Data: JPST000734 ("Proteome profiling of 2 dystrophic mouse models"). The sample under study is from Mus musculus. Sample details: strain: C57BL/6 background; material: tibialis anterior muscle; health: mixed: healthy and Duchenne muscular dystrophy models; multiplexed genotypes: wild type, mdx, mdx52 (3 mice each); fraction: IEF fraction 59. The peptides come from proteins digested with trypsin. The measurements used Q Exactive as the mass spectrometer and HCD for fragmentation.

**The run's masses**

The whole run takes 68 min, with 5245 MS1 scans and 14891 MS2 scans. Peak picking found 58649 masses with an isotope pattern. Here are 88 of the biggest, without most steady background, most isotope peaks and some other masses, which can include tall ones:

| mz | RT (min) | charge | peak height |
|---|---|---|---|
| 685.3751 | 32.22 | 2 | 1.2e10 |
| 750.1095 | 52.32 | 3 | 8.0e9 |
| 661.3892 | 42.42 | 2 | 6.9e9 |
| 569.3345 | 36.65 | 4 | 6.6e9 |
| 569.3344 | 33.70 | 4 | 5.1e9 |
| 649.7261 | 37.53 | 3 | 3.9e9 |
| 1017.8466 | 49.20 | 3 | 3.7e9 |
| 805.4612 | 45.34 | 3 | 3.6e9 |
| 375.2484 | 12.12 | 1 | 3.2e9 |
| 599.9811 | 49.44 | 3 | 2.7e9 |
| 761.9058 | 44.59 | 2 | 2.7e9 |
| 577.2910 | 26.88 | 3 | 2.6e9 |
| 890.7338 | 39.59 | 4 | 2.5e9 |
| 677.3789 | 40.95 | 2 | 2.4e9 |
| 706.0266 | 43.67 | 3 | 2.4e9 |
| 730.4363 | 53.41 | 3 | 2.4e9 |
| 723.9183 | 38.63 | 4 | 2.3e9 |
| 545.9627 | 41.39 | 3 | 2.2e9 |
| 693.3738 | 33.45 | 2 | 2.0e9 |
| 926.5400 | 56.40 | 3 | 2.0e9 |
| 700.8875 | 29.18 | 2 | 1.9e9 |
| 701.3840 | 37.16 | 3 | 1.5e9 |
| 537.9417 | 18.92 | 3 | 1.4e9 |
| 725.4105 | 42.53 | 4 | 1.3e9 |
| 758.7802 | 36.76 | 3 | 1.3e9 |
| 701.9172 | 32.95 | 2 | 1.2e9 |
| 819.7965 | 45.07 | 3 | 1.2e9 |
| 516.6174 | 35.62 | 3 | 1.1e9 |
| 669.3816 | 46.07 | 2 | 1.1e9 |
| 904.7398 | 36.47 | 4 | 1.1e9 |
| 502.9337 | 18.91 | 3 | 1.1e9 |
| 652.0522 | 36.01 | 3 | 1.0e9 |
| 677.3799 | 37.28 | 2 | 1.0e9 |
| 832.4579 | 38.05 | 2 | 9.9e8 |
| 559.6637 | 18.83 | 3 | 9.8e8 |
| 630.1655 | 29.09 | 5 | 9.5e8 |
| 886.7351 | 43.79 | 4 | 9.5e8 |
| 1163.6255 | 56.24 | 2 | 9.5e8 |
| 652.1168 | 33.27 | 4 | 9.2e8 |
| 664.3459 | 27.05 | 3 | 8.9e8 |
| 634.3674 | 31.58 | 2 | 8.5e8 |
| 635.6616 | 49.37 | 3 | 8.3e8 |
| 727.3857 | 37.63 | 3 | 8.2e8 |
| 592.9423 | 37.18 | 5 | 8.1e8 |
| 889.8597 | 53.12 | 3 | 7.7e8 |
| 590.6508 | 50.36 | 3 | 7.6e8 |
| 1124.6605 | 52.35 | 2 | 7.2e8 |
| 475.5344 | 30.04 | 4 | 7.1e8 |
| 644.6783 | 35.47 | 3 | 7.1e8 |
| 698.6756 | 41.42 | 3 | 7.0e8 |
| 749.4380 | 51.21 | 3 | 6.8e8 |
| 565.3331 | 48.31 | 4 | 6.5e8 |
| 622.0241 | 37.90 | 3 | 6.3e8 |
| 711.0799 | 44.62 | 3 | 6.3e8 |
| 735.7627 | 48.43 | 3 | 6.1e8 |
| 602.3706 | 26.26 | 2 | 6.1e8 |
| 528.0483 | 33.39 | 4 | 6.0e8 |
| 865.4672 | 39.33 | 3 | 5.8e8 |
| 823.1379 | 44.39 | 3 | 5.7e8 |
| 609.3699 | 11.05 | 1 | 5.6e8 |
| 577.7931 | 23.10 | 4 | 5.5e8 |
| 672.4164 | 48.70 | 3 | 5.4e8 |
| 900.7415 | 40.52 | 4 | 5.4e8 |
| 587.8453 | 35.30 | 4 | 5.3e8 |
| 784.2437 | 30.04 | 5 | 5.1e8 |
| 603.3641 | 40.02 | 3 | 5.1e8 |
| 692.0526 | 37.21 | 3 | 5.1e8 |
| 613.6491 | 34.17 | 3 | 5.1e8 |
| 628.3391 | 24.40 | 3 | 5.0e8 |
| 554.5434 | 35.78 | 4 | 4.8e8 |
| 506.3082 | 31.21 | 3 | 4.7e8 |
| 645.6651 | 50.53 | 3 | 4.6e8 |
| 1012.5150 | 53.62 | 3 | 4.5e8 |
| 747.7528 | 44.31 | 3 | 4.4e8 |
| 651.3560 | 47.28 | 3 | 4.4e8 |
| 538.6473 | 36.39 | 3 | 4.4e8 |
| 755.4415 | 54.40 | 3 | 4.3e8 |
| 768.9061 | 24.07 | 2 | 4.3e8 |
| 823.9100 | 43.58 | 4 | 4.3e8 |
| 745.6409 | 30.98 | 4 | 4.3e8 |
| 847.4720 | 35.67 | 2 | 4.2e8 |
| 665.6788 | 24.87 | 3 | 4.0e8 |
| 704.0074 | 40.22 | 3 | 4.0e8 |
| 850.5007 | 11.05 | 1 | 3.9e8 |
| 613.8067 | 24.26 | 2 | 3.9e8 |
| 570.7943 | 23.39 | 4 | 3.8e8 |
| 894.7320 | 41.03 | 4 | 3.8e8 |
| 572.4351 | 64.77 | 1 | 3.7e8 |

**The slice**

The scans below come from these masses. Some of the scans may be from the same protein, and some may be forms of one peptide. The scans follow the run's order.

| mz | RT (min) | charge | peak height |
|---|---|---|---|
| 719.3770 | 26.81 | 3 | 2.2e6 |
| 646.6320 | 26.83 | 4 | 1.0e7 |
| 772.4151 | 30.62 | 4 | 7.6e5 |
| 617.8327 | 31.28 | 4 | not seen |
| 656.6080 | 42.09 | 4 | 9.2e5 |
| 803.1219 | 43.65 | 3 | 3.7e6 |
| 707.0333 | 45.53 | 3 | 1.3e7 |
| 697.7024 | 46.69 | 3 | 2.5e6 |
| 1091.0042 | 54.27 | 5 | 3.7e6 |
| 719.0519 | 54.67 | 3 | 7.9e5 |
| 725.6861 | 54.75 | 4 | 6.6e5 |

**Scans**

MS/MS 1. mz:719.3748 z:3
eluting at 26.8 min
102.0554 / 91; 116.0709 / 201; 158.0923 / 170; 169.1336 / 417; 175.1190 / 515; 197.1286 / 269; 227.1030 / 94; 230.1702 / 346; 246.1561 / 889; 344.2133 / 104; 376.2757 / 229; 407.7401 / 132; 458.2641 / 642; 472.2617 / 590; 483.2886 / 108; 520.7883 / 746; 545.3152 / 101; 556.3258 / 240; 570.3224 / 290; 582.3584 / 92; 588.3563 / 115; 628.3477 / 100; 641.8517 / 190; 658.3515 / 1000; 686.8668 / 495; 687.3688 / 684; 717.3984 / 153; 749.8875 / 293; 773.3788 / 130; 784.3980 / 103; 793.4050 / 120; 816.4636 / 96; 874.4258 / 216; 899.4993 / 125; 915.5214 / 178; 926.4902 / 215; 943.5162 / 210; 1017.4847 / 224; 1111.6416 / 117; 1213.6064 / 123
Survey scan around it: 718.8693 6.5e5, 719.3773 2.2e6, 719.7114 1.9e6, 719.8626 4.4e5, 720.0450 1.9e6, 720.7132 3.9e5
Candidate sequences:
1. [+229.1629]-NRVGTGEPVE[+14.0157]TDSPVEAR (confidence 0.90)
Source protein: Titin (Ttn, A2ASS6)
Fragment annotation: 102.0554: imm E; 158.0923: y1-NH3; 169.1336: int PV-CO; 175.1190: y1; 197.1286: int PV; 227.1030: int EP; 230.1702: cleaved tag; 246.1561: y2; 344.2133: b1; 407.7401: b6^2; 472.2617: b7^2; 483.2886: b2-NH3; 520.7883: b8^2; 570.3224: b9^2; 582.3584: b3-NH3; 641.8517: b10^2; 658.3515: y6; 749.8875: b12^2; 773.3788: y7; 784.3980: b13-H2O^2; 793.4050: b13^2; 874.4258: y8; 915.5214: a7; 926.4902: b7-NH3; 943.5162: b7; 1017.4847: y9; 1213.6064: y11

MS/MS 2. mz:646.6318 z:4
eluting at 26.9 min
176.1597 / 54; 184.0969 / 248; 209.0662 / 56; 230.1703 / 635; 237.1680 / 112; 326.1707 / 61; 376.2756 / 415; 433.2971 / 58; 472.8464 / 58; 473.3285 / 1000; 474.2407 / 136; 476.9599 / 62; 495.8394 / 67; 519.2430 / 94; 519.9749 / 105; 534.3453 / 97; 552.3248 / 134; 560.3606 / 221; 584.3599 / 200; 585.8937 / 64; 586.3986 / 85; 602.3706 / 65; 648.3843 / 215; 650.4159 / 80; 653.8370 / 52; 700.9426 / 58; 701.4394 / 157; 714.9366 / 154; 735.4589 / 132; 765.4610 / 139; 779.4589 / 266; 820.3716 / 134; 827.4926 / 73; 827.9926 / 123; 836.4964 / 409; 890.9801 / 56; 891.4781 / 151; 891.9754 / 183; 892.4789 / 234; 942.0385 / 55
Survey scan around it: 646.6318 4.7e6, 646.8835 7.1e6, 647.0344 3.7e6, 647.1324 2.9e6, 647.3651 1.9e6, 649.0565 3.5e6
Candidate sequences:
1. [+229.1629]-K[+229.1629]K[+229.1629]PEEEEPK[+100.0160]VEPK[+229.1629] (confidence 0.90)
Source protein: Titin (Ttn, A2ASS6)
Fragment annotation: 230.1703: cleaved tag; 237.1680: y2^2; 326.1707: int PK[+100.0160]; 376.2756: y1; 472.8464: b2^2; 473.3285: y2; 476.9599: b6^3; 519.9749: b7^3; 552.3248: b8^3; 584.3599: y3-H2O; 585.8937: b4^2; 586.3986: b4^2+i; 602.3706: y3; 650.4159: b5^2; 701.4394: y4; 714.9366: b6^2; 779.4589: b7^2; 942.0385: b9^2

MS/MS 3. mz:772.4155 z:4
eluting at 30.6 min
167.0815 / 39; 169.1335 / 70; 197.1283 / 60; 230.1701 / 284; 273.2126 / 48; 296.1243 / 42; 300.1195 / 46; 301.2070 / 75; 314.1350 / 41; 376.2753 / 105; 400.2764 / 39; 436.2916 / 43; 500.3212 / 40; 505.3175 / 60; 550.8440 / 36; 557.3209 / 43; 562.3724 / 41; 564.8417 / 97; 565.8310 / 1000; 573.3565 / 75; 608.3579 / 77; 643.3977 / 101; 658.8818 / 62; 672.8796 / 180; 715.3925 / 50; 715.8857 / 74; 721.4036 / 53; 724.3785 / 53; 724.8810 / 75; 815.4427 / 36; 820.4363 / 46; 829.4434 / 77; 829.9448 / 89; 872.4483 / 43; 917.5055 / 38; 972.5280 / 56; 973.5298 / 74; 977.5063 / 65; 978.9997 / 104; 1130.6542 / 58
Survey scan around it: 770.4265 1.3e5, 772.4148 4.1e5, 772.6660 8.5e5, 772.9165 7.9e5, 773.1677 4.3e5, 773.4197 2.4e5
Candidate sequences:
1. [+229.1629]-AVNK[+229.1629]AGESEPSEPSDPVLC[+57.0215]REK[+229.1629] (confidence 0.99)
Source protein: Titin (Ttn, A2ASS6)
Fragment annotation: 169.1335: int PV-CO; 197.1283: int PV; 230.1701: cleaved tag; 273.2126: a1; 296.1243: int SEP-H2O; 300.1195: int PSD; 301.2070: b1; 314.1350: int SEP; 376.2753: y1; 400.2764: b2; 436.2916: b4^2; 500.3212: b6^2; 505.3175: y2; 557.3209: y7-NH3^2; 564.8417: b7^2; 565.8310: y7^2; 608.3579: b8^2; 672.8796: b9^2; 715.3925: y10^2; 721.4036: b10^2; 820.4363: b12-H2O^2; 829.4434: b12^2; 829.9448: b12^2+i; 917.5055: y5-NH3; 978.9997: b15^2; 1130.6542: y7

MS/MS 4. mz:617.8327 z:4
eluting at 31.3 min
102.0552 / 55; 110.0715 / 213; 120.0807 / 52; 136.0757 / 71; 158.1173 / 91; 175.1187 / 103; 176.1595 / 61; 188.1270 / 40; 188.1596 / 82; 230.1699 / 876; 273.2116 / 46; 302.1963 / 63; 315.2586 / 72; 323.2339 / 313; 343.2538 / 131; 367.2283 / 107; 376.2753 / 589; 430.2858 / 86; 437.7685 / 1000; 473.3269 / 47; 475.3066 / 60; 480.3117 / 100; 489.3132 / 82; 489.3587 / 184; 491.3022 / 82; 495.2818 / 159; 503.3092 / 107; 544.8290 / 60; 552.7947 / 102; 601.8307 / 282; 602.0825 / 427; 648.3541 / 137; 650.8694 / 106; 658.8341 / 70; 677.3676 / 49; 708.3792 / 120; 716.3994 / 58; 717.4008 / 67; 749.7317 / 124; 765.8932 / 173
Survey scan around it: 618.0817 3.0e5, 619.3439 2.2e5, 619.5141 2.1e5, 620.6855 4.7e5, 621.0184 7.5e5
Candidate sequences:
1. [+229.1629]-LSW[+31.9898]K[+229.1629]M[+15.9949]PDDDGGDRIK[+229.1629] (confidence 0.90)
Source protein: Titin (Ttn, A2ASS6)
Fragment annotation: 230.1699: cleaved tag; 315.2586: a1; 323.2339: y3^2; 343.2538: b1; 376.2753: y1; 430.2858: b2; 437.7685: y6^2; 489.3587: y2; 495.2818: y7^2; 503.3092: b4^2; 552.7947: y8^2; 601.8307: parent-CH4SO^4; 602.0825: parent-CH4SO^4+i; 648.3541: b3; 658.8341: y10^2

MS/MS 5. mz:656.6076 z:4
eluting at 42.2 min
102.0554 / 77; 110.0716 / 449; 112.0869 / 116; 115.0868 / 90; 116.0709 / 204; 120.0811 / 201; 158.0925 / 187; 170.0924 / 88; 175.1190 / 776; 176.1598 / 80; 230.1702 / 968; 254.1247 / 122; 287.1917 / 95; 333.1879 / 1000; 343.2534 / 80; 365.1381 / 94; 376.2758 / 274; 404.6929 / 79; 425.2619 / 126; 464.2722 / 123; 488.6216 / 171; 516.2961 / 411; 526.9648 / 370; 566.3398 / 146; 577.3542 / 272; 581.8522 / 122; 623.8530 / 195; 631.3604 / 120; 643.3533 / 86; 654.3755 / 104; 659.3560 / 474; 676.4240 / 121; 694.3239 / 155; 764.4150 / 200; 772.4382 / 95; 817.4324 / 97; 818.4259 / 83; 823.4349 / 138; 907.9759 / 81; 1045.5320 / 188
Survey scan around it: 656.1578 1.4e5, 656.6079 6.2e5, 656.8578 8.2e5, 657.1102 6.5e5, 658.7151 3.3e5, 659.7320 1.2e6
Candidate sequences:
1. [+229.1629]-GTQE[+14.0157]ITGDDRFELIK[+229.1629]DGTR (confidence 0.90)
Source protein: Titin (Ttn, A2ASS6)
Fragment annotation: 102.0554: imm E; 112.0869: imm R-NH3; 120.0811: imm F; 158.0925: y1-NH3; 175.1190: y1; 230.1702: cleaved tag; 287.1917: b1; 333.1879: y3; 488.6216: y10^3; 516.2961: b3; 526.9648: y11^3; 631.3604: a4; 654.3755: y9^2; 659.3560: b4; 764.4150: b16^3; 772.4382: b5; 1045.5320: b8

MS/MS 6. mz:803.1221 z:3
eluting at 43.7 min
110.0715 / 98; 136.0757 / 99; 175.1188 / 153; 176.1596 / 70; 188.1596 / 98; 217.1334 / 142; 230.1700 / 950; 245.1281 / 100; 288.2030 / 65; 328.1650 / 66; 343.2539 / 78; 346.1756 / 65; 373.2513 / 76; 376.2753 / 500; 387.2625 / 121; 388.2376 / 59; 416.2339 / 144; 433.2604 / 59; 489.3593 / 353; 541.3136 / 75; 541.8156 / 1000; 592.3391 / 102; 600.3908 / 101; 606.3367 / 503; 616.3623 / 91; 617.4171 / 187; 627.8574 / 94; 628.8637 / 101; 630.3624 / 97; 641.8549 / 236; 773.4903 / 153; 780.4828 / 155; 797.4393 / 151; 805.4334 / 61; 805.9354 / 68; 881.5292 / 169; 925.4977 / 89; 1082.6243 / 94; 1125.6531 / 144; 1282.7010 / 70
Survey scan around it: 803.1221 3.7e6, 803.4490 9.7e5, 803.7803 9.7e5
Candidate sequences:
1. [+229.1629]-GEK[+229.1629]PPDEAPFTYQLK[+229.1629] (confidence 0.99)
Source protein: Titin (Ttn, A2ASS6)
Fragment annotation: 136.0757: imm Y; 217.1334: int PF-CO; 230.1700: cleaved tag; 245.1281: int PF; 328.1650: int PFT-H2O; 346.1756: int PFT; 376.2753: y1; 388.2376: a2; 416.2339: b2; 489.3593: y2; 541.8156: b6^2; 600.3908: y3-NH3; 606.3367: b7^2; 617.4171: y3; 641.8549: b8^2; 773.4903: b3; 780.4828: y4; 797.4393: parent-NH3^3; 805.4334: b11-H2O^2; 805.9354: b11-H2O^2+i; 881.5292: y5; 1082.6243: b6; 1125.6531: y7; 1282.7010: b8

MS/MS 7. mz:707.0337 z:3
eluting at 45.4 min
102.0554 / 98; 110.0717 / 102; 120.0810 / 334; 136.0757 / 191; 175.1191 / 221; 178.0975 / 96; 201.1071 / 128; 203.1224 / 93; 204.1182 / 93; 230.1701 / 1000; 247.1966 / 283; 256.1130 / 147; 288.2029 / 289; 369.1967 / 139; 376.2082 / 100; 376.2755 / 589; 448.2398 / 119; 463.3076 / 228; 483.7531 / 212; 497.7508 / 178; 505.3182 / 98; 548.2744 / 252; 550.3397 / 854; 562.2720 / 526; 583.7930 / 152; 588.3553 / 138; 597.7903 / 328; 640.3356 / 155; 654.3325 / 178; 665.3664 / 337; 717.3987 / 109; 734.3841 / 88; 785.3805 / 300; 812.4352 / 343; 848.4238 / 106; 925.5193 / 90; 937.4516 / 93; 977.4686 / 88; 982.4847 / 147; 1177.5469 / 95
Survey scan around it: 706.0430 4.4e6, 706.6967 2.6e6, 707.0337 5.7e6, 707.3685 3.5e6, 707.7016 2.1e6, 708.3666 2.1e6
Candidate sequences:
1. [+229.1629]-W[+31.9898]FRNEEAIFDSSK[+229.1629] (confidence 0.90)
Source protein: Titin (Ttn, A2ASS6)
Fragment annotation: 102.0554: imm E; 120.0810: imm F; 230.1701: cleaved tag; 376.2082: b3^2; 376.2755: y1; 448.2398: b1; 463.3076: y2; 497.7508: b5^2; 550.3397: y3; 562.2720: b6^2; 597.7903: b7^2; 654.3325: b8^2; 665.3664: y4; 734.3841: b3-NH3; 785.3805: b10^2; 812.4352: y5; 848.4238: b4-NH3; 925.5193: y6; 977.4686: b5-NH3; 1177.5469: b7-NH3

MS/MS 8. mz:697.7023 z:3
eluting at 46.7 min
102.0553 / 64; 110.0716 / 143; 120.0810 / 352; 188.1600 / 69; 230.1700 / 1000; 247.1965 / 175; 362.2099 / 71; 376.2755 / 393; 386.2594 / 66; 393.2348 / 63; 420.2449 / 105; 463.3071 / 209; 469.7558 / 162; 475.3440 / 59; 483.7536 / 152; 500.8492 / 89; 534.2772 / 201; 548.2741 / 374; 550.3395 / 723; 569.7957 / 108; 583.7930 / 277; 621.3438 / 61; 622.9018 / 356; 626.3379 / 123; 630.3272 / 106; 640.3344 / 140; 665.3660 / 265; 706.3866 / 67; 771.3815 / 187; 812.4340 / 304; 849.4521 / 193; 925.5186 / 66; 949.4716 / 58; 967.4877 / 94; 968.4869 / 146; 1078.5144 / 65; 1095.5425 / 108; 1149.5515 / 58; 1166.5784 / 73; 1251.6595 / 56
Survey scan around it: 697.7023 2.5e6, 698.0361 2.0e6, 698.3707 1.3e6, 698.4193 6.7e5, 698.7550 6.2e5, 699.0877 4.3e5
Relative to scan 7, this peptide measures about 27.99 Da lighter. Recurring here: that scan's y1, y2, y3, y4, y5 and y6. Moved by the same mass, divided by the ion's charge: that scan's b1 to 420.2449, b3^2 to 362.2099, b5^2 to 483.7536, b6^2 to 548.2741, b7^2 to 583.7930.
Candidate sequences:
1. [+229.1629]-W[+3.9949]FRNEEAIFDSSK[+229.1629] (confidence 0.90)
Source protein: Titin (Ttn, A2ASS6)
Fragment annotation: 102.0553: imm E; 120.0810: imm F; 230.1700: cleaved tag; 362.2099: b3^2; 376.2755: y1; 420.2449: b1; 463.3071: y2; 483.7536: b5^2; 548.2741: b6^2; 550.3395: y3; 583.7930: b7^2; 640.3344: b8^2; 665.3660: y4; 706.3866: b3-NH3; 771.3815: b10^2; 812.4340: y5; 925.5186: y6; 949.4716: b5-NH3; 1078.5144: b6-NH3; 1095.5425: b6; 1149.5515: b7-NH3; 1166.5784: b7

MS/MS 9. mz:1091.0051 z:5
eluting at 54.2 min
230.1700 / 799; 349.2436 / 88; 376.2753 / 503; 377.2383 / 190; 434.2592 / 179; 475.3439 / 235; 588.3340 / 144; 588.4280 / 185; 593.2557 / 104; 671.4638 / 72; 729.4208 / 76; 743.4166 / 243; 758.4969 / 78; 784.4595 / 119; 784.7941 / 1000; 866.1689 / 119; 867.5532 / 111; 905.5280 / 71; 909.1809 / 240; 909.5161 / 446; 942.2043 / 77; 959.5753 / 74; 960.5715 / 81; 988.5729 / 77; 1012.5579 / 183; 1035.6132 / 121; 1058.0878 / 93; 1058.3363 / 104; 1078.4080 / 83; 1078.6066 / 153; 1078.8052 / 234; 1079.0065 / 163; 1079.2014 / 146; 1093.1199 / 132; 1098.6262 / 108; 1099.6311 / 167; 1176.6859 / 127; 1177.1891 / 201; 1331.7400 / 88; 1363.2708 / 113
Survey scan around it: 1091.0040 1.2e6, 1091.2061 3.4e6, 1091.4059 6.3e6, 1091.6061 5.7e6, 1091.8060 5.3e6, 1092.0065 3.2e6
Candidate sequences:
1. [+229.1629]-FGPGPPC[+57.0215]VSK[+229.1629]PLLAK[+229.1629]DPFEPPDAPDK[+229.1629]PIVEDVTSNSM[+15.9949]LVK[+229.1629] (confidence 0.90)
Source protein: Titin (Ttn, A2ASS6)
Fragment annotation: 230.1700: cleaved tag; 349.2436: a1; 376.2753: y1; 377.2383: b1; 434.2592: b2; 475.3439: y2; 588.3340: b4; 588.4280: y3; 593.2557: int PPDAPD; 671.4638: y4-CH4SO; 743.4166: b10^2; 758.4969: y5-CH4SO; 784.7941: b16^3; 866.1689: b18^3; 867.5532: int PLLAK[+229.1629]D; 909.1809: b19^3; 909.5161: b19^3+i; 959.5753: y7-CH4SO; 960.5715: y7-CH4SO+i; 1176.6859: b16^2; 1177.1891: b16^2+i; 1363.2708: b19^2

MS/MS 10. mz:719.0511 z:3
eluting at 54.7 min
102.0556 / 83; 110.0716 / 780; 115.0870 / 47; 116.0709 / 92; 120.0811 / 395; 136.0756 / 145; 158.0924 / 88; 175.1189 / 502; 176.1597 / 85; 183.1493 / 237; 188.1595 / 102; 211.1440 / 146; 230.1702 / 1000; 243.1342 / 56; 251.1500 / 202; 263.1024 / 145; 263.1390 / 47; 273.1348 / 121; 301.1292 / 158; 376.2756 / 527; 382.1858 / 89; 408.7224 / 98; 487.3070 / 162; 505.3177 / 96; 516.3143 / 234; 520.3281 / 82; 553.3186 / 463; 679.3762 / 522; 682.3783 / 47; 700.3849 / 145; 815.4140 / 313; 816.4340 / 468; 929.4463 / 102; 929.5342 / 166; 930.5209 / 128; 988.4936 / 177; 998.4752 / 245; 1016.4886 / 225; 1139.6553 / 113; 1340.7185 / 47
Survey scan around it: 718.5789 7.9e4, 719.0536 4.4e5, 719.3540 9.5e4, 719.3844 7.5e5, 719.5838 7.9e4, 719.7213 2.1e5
Candidate sequences:
1. [+229.1629]-PPEFDGGSPILHYVLER (confidence 0.99)
Source protein: Titin (Ttn, A2ASS6)
Fragment annotation: 102.0556: imm E; 110.0716: imm H; 120.0811: imm F; 136.0756: imm Y; 158.0924: y1-NH3; 175.1189: y1; 183.1493: int PI-CO; 211.1440: int PI; 230.1702: cleaved tag; 243.1342: int LE; 251.1500: int LH; 263.1024: int FD; 263.1390: int YV; 273.1348: int HY-CO; 301.1292: int HY; 408.7224: y6^2; 516.3143: y4; 553.3186: b3; 679.3762: y5; 682.3783: b4-H2O; 700.3849: b4; 815.4140: b5; 816.4340: y6; 929.4463: b7; 988.4936: a8; 998.4752: b8-H2O; 1016.4886: b8; 1139.6553: y9; 1340.7185: y12

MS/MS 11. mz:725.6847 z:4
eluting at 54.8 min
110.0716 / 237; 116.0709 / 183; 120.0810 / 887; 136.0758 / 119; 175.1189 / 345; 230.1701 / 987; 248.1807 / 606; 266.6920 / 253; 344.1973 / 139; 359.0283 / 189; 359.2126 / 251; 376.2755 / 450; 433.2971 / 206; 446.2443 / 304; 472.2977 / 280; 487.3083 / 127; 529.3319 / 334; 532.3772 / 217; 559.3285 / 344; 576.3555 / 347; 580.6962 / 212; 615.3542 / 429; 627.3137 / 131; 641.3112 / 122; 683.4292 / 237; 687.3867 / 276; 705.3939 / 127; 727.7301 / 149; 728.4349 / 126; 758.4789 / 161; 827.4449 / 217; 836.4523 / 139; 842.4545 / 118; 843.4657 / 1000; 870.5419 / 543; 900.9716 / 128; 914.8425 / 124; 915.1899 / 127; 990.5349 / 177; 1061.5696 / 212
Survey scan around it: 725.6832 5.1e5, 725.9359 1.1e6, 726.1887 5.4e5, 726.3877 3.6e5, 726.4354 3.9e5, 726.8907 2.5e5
Candidate sequences:
1. [+229.1629]-EIE[+14.0157]LDFAVPLK[+229.1629]DVTVPEK[+229.1629]R (confidence 0.90)
Source protein: Titin (Ttn, A2ASS6)
Fragment annotation: 120.0810: imm F; 175.1189: y1; 230.1701: cleaved tag; 266.6920: y2^2; 359.2126: b1; 472.2977: b2; 487.3083: int EK[+229.1629]; 529.3319: y7^2; 532.3772: y2; 580.6962: y11^3; 615.3542: b3; 683.4292: int PLK[+229.1629]D; 728.4349: b4; 758.4789: y4; 843.4657: b5; 870.5419: y11^2; 990.5349: b6; 1061.5696: b7

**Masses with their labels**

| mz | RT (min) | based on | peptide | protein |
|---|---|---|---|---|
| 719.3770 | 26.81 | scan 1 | [+229.1629]-NRVGTGEPVE[+14.0157]TDSPVEAR | Ttn |
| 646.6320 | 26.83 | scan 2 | [+229.1629]-K[+229.1629]K[+229.1629]PEEEEPK[+100.0160]VEPK[+229.1629] | Ttn |
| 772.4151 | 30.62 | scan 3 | [+229.1629]-AVNK[+229.1629]AGESEPSEPSDPVLC[+57.0215]REK[+229.1629] | Ttn |
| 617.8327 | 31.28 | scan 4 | [+229.1629]-LSW[+31.9898]K[+229.1629]M[+15.9949]PDDDGGDRIK[+229.1629] | Ttn |
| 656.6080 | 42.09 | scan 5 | [+229.1629]-GTQE[+14.0157]ITGDDRFELIK[+229.1629]DGTR | Ttn |
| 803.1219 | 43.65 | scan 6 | [+229.1629]-GEK[+229.1629]PPDEAPFTYQLK[+229.1629] | Ttn |
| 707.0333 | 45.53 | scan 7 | [+229.1629]-W[+31.9898]FRNEEAIFDSSK[+229.1629] | Ttn |
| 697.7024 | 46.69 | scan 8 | [+229.1629]-W[+3.9949]FRNEEAIFDSSK[+229.1629] | Ttn |
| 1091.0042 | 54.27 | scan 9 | [+229.1629]-FGPGPPC[+57.0215]VSK[+229.1629]PLLAK[+229.1629]DPFEPPDAPDK[+229.1629]PIVEDVTSNSM[+15.9949]LVK[+229.1629] | Ttn |
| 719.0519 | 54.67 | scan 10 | [+229.1629]-PPEFDGGSPILHYVLER | Ttn |
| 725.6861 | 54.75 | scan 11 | [+229.1629]-EIE[+14.0157]LDFAVPLK[+229.1629]DVTVPEK[+229.1629]R | Ttn |

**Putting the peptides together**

- Scans 1, 2, 3, 4, 5, 6, 7, 8, 9, 10 and 11: 10 peptides of Titin (Ttn, A2ASS6). These scans cover residues 12746-12758, 12886-12900, 13272-13290, 13664-13682, 14461-14473, 14957-14974, 15848-15869, 16291-16307, 16672-16711 and 17719-17733 of its 35213 residues.